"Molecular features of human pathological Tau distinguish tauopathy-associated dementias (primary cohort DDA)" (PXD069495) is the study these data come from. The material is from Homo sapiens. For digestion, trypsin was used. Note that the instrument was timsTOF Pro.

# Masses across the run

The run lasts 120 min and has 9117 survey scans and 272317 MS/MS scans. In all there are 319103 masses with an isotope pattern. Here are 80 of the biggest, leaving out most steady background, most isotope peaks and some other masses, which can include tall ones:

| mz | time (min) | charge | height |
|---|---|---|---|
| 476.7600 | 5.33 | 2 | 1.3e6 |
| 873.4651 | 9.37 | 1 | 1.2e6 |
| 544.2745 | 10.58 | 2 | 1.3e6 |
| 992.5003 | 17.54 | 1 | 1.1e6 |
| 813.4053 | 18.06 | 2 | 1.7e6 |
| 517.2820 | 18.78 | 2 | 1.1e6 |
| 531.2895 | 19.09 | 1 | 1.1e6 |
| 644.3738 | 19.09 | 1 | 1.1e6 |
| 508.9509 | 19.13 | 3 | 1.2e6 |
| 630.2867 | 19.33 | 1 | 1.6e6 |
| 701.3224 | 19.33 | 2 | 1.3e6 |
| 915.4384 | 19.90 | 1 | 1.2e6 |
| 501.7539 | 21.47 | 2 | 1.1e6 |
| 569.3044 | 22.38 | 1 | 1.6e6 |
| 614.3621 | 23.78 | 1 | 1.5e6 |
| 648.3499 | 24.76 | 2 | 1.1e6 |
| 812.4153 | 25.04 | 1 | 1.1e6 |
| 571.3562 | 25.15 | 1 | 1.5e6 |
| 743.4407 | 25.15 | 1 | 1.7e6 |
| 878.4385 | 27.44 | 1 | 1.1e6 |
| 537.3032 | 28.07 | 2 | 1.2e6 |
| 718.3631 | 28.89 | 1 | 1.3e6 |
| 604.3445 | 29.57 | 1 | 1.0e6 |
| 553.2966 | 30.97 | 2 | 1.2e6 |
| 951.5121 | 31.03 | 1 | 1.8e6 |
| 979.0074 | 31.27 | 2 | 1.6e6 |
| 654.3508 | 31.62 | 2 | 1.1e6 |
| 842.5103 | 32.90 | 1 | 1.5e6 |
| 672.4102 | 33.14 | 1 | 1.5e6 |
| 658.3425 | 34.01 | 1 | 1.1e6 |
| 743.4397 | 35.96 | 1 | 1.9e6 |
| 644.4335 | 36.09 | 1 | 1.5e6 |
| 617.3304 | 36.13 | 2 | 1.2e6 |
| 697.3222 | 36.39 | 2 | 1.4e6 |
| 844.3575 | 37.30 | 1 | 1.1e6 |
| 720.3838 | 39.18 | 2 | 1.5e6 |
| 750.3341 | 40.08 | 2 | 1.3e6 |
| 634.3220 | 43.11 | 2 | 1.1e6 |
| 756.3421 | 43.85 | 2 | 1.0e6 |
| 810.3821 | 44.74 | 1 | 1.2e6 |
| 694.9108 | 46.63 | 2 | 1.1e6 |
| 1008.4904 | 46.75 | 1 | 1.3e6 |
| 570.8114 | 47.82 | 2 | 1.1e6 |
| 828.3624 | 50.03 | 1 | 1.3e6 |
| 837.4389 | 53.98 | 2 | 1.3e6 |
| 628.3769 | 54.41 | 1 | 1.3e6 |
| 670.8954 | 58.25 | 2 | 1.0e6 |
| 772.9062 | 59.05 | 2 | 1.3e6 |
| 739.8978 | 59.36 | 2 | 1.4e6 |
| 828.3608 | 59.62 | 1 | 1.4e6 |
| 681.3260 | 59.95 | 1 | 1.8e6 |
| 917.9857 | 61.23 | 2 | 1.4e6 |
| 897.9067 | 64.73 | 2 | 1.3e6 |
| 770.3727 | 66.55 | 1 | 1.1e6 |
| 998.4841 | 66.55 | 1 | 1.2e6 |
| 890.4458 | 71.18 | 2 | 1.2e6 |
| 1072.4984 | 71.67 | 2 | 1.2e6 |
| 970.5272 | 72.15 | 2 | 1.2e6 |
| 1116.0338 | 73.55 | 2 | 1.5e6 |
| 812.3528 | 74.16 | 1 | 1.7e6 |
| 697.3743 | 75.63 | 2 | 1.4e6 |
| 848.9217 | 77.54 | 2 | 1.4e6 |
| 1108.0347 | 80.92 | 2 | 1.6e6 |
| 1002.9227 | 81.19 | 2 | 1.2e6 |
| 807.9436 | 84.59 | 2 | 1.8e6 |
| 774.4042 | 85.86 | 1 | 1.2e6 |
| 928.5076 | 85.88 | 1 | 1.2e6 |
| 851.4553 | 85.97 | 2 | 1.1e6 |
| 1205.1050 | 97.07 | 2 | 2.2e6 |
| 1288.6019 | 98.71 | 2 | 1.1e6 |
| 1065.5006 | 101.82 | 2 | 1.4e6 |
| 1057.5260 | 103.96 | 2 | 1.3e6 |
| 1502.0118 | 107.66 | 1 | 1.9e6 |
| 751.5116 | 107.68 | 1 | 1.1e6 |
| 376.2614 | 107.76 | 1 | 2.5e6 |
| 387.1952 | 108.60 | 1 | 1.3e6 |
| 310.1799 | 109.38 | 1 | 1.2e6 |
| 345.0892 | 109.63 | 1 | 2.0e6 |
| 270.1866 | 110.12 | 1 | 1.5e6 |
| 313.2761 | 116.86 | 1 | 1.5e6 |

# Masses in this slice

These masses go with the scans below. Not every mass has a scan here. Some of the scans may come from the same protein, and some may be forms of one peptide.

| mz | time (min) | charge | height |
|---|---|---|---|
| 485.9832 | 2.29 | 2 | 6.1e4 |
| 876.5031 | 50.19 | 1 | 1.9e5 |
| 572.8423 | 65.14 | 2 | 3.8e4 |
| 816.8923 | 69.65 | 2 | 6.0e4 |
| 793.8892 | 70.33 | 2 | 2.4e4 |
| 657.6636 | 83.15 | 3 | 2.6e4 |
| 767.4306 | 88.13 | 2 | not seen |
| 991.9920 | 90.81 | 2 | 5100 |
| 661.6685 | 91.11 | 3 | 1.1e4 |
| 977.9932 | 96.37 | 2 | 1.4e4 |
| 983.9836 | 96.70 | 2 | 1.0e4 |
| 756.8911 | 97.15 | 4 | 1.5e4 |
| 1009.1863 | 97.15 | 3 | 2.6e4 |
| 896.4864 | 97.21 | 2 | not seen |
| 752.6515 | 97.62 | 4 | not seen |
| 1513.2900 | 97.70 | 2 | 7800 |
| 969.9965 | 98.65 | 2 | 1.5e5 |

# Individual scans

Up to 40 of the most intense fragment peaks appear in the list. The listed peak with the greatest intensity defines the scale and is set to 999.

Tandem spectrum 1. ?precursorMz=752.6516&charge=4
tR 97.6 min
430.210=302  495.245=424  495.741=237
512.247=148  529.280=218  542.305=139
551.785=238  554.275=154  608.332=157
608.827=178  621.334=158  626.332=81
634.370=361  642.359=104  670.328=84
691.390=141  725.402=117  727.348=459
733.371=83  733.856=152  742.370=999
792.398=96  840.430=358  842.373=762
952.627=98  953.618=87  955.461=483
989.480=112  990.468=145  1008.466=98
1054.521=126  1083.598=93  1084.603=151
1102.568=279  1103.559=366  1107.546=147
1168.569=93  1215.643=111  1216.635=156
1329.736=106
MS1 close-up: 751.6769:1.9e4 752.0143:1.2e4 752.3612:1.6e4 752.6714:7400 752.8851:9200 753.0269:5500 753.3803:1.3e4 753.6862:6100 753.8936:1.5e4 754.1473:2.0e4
Marked peaks: 727.348 (y(8)), 1103.559 (b(11)), 634.370 (b(6)), 430.210 (int PAFN), 495.741 (b(10)^2), 529.280 (int PAFNV), 608.827 (b(12)^2), 1216.635 (b(12)), 990.468 (b(10)), 691.390 (b(7)), 1329.736 (b(13)), 670.328 (y(7)), 733.371 (y(15)-NH3^2), 626.332 (int PVPAFN)
Peptide call: HIAQLAGN[-17.0265]SDLILPVPAFNVINGGSHAGNK (35%)
From: Gamma-enolase (ENO2, P09104), if the peptide is right

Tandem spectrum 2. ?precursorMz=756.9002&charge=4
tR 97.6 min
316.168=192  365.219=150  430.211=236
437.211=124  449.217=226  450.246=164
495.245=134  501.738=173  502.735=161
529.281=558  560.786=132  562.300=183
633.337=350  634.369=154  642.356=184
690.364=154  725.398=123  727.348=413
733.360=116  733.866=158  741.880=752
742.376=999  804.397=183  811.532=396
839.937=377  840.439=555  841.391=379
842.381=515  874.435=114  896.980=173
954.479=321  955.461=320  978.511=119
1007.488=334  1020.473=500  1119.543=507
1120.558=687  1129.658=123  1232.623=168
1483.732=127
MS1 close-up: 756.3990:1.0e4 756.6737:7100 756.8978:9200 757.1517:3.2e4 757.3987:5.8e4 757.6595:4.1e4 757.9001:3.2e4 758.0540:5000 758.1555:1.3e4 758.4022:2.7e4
Marked peaks: 742.376 (y(15)^2 iso1), 741.880 (y(15)^2), 1120.558 (b(11)), 529.281 (int PAFNV), 840.439 (y(17)^2 iso1), 727.348 (y(8)), 841.391 (y(9)), 839.937 (y(17)^2), 1007.488 (b(10)), 954.479 (y(10)), 430.211 (int PAFN), 316.168 (int PAF), 642.356 (int PAFNVI), 450.246 (b(4)), 733.866 (y(15)-NH3^2 iso1), 634.369 (b(6)), 365.219 (int PVPA), 495.245 (b(10)-H2O^2), 560.786 (b(11)^2), 733.360 (y(15)-NH3^2)
Peptide call: HIAQLAGNSDLILPVPAFNVINGGSHAGNK (90%)
From: Gamma-enolase (ENO2, P09104)

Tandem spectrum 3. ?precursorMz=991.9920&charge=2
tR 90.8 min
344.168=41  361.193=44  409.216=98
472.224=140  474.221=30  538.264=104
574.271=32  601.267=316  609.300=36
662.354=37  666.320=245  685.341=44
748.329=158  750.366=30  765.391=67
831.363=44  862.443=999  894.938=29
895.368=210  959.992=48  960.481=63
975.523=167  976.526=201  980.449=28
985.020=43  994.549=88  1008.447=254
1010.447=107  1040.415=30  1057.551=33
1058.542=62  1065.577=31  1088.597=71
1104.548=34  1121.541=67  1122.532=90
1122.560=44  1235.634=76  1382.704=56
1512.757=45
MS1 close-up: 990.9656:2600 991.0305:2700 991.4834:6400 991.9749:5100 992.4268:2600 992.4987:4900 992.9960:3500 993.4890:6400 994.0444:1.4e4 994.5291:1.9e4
Marked peaks: 862.443 (y(8)), 601.267 (b(5)), 1008.447 (b(8)), 666.320 (y(6)), 895.368 (b(7)), 976.526 (y(9) iso1), 975.523 (y(9)), 748.329 (b(6)), 472.224 (b(4)), 538.264 (y(4)), 409.216 (y(3)), 1235.634 (y(11)), 1088.597 (y(10)), 1121.541 (b(9)), 765.391 (y(7)), 1382.704 (y(12)), 959.992 (parent-CH4SO^2), 344.168 (b(3)), 609.300 (y(5))
Peptide call: [+27.9949]-LAMQEFM[+15.9949]ILPVGAESFR (90%)
From: Gamma-enolase (ENO2, P09104)

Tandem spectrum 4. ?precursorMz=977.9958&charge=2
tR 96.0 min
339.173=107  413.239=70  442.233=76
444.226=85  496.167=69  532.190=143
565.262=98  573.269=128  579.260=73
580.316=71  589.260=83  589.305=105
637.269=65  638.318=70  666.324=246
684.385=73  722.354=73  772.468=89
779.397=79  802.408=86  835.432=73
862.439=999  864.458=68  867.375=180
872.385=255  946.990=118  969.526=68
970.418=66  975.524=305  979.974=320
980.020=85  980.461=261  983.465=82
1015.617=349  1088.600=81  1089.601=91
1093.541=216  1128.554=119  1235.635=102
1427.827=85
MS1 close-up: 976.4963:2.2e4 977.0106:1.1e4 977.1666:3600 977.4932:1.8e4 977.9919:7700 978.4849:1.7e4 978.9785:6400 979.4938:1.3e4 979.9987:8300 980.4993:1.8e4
Relative to scan 3, the neutral mass is about 27.99 Da lighter. Recurring here: scan 3's y(6), y(8), y(9), y(10) and y(11). Moved by the same mass: that scan's b(4) to 444.226, b(5) to 573.269, b(7) to 867.375, b(8) to 980.461, b(9) to 1093.541.
Marked peaks: 862.439 (y(8)), 975.524 (y(9)), 980.461 (b(8)), 666.324 (y(6)), 1093.541 (b(9)), 867.375 (b(7)), 573.269 (b(5)), 1235.635 (y(11)), 1089.601 (y(10) iso1), 444.226 (b(4)), 1088.600 (y(10))
Peptide call: LAMQEFM[+15.9949]ILPVGAESFR (90%)
From: Gamma-enolase (ENO2, P09104)

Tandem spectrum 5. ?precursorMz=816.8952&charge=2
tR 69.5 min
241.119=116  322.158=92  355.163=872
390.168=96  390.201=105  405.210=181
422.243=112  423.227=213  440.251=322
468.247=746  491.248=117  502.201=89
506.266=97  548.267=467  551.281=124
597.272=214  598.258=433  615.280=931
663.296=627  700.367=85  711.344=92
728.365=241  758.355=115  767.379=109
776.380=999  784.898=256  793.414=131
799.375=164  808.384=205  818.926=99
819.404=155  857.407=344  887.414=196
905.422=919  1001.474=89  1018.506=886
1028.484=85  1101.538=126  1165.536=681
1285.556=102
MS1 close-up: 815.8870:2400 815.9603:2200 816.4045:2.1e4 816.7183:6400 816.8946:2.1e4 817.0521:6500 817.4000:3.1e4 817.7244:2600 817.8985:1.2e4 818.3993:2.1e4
Marked peaks: none made
Peptide call: unknown

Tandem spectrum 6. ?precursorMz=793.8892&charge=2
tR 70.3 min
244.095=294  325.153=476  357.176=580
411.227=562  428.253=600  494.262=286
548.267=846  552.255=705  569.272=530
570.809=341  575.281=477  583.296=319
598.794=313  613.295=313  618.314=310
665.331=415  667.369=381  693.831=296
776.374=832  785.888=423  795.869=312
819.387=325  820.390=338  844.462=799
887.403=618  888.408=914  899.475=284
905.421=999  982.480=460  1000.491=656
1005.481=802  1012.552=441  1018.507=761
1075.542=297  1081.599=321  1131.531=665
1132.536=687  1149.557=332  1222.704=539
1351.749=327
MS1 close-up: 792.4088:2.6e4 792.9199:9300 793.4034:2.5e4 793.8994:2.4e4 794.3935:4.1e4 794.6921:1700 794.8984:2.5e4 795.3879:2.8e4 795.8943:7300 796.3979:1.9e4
Marked peaks: 905.421 (y(8)), 888.408 (y(8)-NH3), 548.267 (y(5)), 776.374 (y(7)), 1018.507 (y(9)), 552.255 (b(5)-NH3), 1132.536 (y(10)-NH3), 1131.531 (y(10)-H2O), 1000.491 (y(9)-H2O), 887.403 (y(8)-H2O), 569.272 (b(5)), 575.281 (y(10)^2), 325.153 (b(3)), 665.331 (b(6)-NH3), 1149.557 (y(10)), 244.095 (int EN)
Peptide call: LD[-18.0106]NLMLELDGTENK (35%)
From: Gamma-enolase (ENO2, P09104), if the peptide is right

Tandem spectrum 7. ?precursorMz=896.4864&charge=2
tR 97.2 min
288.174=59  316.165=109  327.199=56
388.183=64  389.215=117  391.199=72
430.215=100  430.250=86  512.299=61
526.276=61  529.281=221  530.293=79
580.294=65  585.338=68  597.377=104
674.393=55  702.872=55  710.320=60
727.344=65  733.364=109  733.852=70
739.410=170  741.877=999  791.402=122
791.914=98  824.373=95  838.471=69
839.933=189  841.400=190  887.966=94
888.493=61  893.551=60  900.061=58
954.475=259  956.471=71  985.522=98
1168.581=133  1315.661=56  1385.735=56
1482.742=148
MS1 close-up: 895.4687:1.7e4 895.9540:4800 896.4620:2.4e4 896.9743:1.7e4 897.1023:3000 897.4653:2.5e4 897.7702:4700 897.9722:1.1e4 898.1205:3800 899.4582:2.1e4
Compared with scan 2, the neutral mass is about 1232.61 Da lighter. The peaks in common include scan 2's y(8), y(9), y(10), y(15)^2 and y(17)^2.
Marked peaks: 741.877 (y(15)^2), 954.475 (y(10)), 841.400 (y(9)), 839.933 (y(17)^2), 739.410 (b(7)), 1482.742 (y(15)), 791.402 (y(16)^2), 389.215 (y(4)), 733.364 (y(15)-NH3^2), 316.165 (int PAF), 824.373 (y(9)-NH3), 887.966 (parent-NH3^2), 838.471 (b(8)), 727.344 (y(8)), 526.276 (y(5)), 710.320 (y(8)-NH3), 327.199 (int NVI), 1385.735 (b(14)-H2O)
Peptide call: LPVPAFNVINGGSHAGNK (99%)
From: Gamma-enolase (ENO2, P09104) (or a close relative)

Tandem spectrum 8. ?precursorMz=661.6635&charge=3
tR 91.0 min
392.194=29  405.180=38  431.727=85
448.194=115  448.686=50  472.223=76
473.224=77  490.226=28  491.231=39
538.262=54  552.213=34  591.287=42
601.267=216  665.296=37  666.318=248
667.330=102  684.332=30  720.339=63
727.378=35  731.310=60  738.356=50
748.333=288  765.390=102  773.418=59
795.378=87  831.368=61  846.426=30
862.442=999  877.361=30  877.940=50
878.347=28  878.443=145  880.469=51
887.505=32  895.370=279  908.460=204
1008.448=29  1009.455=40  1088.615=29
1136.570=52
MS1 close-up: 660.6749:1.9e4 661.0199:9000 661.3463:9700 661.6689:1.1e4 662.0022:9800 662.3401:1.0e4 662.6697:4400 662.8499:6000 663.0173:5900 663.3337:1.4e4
The same neutral mass as scan 3, at another charge and at about the same time. Shared peaks include scan 3's b(6), b(7), b(8), y(4), y(6), y(7), y(8) and y(10).
Marked peaks: 862.442 (y(8)), 748.333 (b(6)), 895.370 (b(7)), 666.318 (y(6)), 601.267 (b(5)), 765.390 (y(7)), 431.727 (y(8)^2), 472.223 (b(4)), 720.339 (a(6)), 831.368 (b(7)-CH4SO), 731.310 (b(6)-NH3), 538.262 (y(4)), 591.287 (y(5)-H2O), 405.180 (int QEF), 552.213 (int QEFM[+15.9949]), 877.361 (b(7)-H2O), 1088.615 (y(10)), 1008.448 (b(8)), 392.194 (y(3)-NH3), 878.347 (b(7)-NH3)
Peptide call: [+27.9949]-LAMQEFM[+15.9949]ILPVGAESFR (85%)
From: Gamma-enolase (ENO2, P09104)

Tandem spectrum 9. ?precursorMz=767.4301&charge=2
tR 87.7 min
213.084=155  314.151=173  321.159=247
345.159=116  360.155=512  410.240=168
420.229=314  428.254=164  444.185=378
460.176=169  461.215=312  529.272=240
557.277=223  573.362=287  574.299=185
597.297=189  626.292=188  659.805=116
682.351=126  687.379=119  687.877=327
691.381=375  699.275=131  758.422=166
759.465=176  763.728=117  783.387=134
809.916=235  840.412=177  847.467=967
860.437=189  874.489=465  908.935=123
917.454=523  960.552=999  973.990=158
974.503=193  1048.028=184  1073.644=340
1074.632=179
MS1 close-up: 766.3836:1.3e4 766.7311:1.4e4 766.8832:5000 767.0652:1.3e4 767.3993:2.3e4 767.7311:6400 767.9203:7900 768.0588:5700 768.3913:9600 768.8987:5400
Marked peaks: 960.552 (y(9)), 847.467 (y(8)), 444.185 (b(5)-NH3), 691.381 (y(6)), 1073.644 (y(10)), 420.229 (y(3)), 461.215 (b(5)), 321.159 (y(2)), 557.277 (b(6)-NH3), 574.299 (b(6)), 758.422 (parent-H2O^2), 687.379 (b(7)), 345.159 (int AVC[+71.0371])
Peptide call: FGANAILGVSLAVC[+71.0371]K (90%)
From: Gamma-enolase (ENO2, P09104) (or a close relative)

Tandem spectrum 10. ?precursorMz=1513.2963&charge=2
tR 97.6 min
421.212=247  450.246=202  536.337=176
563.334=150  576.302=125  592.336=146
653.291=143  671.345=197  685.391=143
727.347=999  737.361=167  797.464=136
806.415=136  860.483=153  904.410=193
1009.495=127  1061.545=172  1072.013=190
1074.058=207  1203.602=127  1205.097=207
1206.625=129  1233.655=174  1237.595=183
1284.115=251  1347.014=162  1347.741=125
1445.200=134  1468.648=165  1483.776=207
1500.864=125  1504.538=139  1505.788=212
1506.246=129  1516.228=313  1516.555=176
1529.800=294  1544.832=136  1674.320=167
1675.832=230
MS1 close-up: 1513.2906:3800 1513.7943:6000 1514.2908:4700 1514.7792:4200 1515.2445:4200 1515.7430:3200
Marked peaks: 727.347 (y(8)), 450.246 (b(4)), 1233.655 (b(12)), 563.334 (b(5)), 653.291 (y(7)-NH3)
Peptide call: HIAQLAGNSDLILPVPAFNVIN[+0.9840]GGSHAGNK (40%)
From: Gamma-enolase (ENO2, P09104), if the peptide is right

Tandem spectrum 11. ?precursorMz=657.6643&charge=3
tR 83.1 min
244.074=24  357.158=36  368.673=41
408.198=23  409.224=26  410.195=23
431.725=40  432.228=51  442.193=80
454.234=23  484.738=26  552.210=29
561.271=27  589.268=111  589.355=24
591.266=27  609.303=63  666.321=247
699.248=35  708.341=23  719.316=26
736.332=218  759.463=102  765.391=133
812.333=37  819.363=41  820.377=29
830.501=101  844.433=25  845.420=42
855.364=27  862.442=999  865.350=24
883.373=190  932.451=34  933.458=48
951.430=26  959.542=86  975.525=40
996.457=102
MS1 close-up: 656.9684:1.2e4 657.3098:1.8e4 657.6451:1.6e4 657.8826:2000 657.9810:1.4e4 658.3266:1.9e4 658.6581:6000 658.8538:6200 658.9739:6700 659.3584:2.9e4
Against scan 4, the neutral mass is about 15.99 Da heavier. Shared peaks include that scan's y(6), y(8) and y(9). Shifted by that mass: scan 4's b(5) to 589.268, b(7) to 883.373, b(8) to 996.457.
Marked peaks: 862.442 (y(8)), 666.321 (y(6)), 736.332 (b(6)), 883.373 (b(7)), 765.391 (y(7)), 589.268 (b(5)), 996.457 (b(8)), 609.303 (y(5)), 845.420 (y(8)-NH3), 431.725 (y(8)^2), 975.525 (y(9)), 932.451 (b(8)-CH4SO), 552.210 (int M[+15.9949]QEF), 561.271 (a(5)), 409.224 (y(3)), 719.316 (b(6)-NH3), 844.433 (y(8)-H2O), 865.350 (b(7)-H2O), 454.234 (int PVGAE), 708.341 (a(6)), 408.198 (int FM[+15.9949]I)
Peptide call: LAM[+15.9949]QEFM[+15.9949]ILPVGAESFR (99%)
From: Gamma-enolase (ENO2, P09104)

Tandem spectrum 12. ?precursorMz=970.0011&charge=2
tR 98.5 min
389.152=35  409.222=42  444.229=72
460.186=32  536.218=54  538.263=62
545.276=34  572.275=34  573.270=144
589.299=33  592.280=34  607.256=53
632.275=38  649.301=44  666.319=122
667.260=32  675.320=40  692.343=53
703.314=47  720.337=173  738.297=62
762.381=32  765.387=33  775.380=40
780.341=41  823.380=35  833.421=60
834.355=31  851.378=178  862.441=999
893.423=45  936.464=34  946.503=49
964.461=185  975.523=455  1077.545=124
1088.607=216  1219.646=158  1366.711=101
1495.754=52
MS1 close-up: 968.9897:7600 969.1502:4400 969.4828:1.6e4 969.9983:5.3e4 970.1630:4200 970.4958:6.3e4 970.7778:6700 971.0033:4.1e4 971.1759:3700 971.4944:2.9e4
Against scan 4, the neutral mass is about 15.99 Da lighter. The peaks in common include scan 4's b(4), b(5), y(6), y(8), y(9) and y(10). Moved by the same mass: that scan's b(7) to 851.378, b(8) to 964.461, b(9) to 1077.545, y(11) to 1219.646.
Marked peaks: 862.441 (y(8)), 975.523 (y(9)), 1088.607 (y(10)), 964.461 (b(8)), 851.378 (b(7)), 720.337 (b(6)), 1219.646 (y(11)), 573.270 (b(5)), 1077.545 (b(9)), 666.319 (y(6)), 1366.711 (y(12)), 444.229 (b(4)), 538.263 (y(4)), 536.218 (int MQEF), 692.343 (a(6)), 1495.754 (y(13)), 703.314 (b(6)-NH3), 409.222 (y(3)), 823.380 (a(7)), 545.276 (a(5)), 936.464 (a(8)), 765.387 (y(7)), 460.186 (int AMQE), 834.355 (b(7)-NH3)
Peptide call: LAMQEFMILPVGAESFR (99%)
From: Gamma-enolase (ENO2, P09104)

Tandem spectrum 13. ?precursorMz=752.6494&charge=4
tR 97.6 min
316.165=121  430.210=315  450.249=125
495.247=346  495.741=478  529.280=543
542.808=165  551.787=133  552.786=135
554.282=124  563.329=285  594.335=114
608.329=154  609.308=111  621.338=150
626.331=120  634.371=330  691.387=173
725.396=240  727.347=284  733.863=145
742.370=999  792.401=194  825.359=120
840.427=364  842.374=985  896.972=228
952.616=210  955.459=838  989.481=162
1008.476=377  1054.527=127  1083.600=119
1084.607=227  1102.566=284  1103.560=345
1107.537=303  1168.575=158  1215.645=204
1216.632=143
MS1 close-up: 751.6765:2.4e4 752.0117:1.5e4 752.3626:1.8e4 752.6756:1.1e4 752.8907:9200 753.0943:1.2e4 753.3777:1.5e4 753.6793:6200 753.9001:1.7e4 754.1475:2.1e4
Marked peaks: 495.741 (b(10)^2), 1103.560 (b(11)), 634.371 (b(6)), 563.329 (b(5)), 727.347 (y(8)), 691.387 (b(7)), 1216.632 (b(12)), 450.249 (b(4))
Peptide call: HIAQLAGN[-17.0265]SDLILPVPAFNVINGGSHAGNK (20%); else HIAQLAGNSDLILPVPAFN[-17.0265]VINGGSHAGNK (10%); else HIAQLAGNSDLILPVPAFNVIN[-17.0265]GGSHAGNK (10%)
From: Gamma-enolase (ENO2, P09104), if the peptide is right

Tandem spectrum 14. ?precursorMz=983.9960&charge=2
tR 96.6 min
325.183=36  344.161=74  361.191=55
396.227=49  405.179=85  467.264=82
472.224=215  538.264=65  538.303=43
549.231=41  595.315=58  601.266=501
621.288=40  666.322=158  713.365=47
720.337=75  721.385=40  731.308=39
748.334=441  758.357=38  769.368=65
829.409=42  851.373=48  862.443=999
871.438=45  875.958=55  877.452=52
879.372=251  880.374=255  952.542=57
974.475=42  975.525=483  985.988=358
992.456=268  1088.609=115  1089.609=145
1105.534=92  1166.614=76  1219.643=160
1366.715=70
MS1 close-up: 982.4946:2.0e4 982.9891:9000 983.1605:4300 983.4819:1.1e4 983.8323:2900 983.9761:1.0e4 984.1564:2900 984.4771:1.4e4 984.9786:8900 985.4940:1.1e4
Compared with scan 8, the neutral mass is about 15.99 Da lighter. The peaks in common include scan 8's b(4), b(5), b(6), y(4), y(6), y(8) and y(10). Moved by the same mass: scan 8's b(7) to 879.372, b(8) to 992.456.
Marked peaks: 862.443 (y(8)), 601.266 (b(5)), 975.525 (y(9)), 748.334 (b(6)), 992.456 (b(8)), 880.374 (b(7) iso1), 879.372 (b(7)), 472.224 (b(4)), 1219.643 (y(11)), 666.322 (y(6)), 1089.609 (y(10) iso1), 1088.609 (y(10)), 1105.534 (b(9)), 405.179 (int QEF), 720.337 (a(6)), 344.161 (b(3)), 1366.715 (y(12)), 538.264 (y(4)), 851.373 (a(7)), 731.308 (b(6)-NH3)
Peptide call: [+27.9949]-LAMQEFMILPVGAESFR (90%)
From: Gamma-enolase (ENO2, P09104)

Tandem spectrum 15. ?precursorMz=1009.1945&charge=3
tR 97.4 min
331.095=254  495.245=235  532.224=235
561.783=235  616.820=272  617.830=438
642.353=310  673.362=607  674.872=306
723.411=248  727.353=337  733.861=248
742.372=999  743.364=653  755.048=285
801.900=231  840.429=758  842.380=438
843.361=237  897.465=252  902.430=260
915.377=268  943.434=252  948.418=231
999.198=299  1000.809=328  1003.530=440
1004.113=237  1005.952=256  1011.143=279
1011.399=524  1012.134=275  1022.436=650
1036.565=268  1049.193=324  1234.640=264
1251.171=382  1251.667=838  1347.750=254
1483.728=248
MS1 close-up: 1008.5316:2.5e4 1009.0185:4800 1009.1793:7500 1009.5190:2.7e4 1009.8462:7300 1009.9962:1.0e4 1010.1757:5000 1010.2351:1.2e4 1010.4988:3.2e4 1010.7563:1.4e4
Marked peaks: none made
Peptide call: no peptide assigned

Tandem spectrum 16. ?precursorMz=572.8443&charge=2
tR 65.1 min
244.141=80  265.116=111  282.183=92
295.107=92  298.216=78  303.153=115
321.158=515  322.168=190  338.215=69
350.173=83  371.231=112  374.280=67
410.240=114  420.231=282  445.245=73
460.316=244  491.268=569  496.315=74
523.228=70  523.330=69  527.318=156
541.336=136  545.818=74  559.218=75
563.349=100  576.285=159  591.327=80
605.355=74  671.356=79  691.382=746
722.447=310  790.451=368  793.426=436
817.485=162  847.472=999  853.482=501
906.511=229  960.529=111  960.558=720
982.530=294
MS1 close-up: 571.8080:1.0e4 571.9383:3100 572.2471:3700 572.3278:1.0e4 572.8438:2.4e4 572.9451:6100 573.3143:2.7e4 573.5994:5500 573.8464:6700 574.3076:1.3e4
Against scan 9, this peptide measures about 389.17 Da lighter. Recurring here: that scan's y(2), y(3), y(6), y(8) and y(9).
Marked peaks: 847.472 (y(8)), 691.382 (y(6)), 960.558 (y(9)), 491.268 (y(4)), 321.158 (y(2)), 790.451 (y(7)), 420.231 (y(3)), 541.336 (b(6)), 371.231 (int VSLA), 298.216 (b(3)), 523.330 (b(6)-H2O)
Peptide call: AILGVSLAVC[+71.0371]K (99%)
From: Gamma-enolase (ENO2, P09104) (or a close relative)

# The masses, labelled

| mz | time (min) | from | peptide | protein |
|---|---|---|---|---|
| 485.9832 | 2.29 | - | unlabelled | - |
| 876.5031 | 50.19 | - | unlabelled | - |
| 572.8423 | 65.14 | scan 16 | AILGVSLAVC[+71.0371]K | ENO2 (or a close relative) |
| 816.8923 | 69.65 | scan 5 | unlabelled | - |
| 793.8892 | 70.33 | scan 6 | LD[-18.0106]NLMLELDGTENK (only a guess) | ENO2, if the peptide is right |
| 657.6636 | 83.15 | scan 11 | LAM[+15.9949]QEFM[+15.9949]ILPVGAESFR | ENO2 |
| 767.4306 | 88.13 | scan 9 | FGANAILGVSLAVC[+71.0371]K | ENO2 (or a close relative) |
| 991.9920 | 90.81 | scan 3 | [+27.9949]-LAMQEFM[+15.9949]ILPVGAESFR | ENO2 |
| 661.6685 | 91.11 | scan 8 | [+27.9949]-LAMQEFM[+15.9949]ILPVGAESFR | ENO2 |
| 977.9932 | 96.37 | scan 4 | LAMQEFM[+15.9949]ILPVGAESFR | ENO2 |
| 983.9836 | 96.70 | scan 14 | [+27.9949]-LAMQEFMILPVGAESFR | ENO2 |
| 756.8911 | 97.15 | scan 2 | HIAQLAGNSDLILPVPAFNVINGGSHAGNK | ENO2 |
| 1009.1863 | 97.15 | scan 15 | unlabelled | - |
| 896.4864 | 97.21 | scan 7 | LPVPAFNVINGGSHAGNK | ENO2 (or a close relative) |
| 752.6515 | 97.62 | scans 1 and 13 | HIAQLAGN[-17.0265]SDLILPVPAFNVINGGSHAGNK (only a guess) | ENO2, if the peptide is right |
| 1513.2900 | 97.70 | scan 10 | HIAQLAGNSDLILPVPAFNVIN[+0.9840]GGSHAGNK (only a guess) | ENO2, if the peptide is right |
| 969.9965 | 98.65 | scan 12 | LAMQEFMILPVGAESFR | ENO2 |

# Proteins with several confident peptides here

- Scans 2, 3, 4, 7, 8, 9, 11, 12, 14 and 16: 5 peptides of Gamma-enolase (ENO2, P09104). These scans cover residues 106-120 and 133-179 of its 434 residues. 3 of the peptides could also come from a close relative. Scans 1, 6, 10 and 13 may belong here too.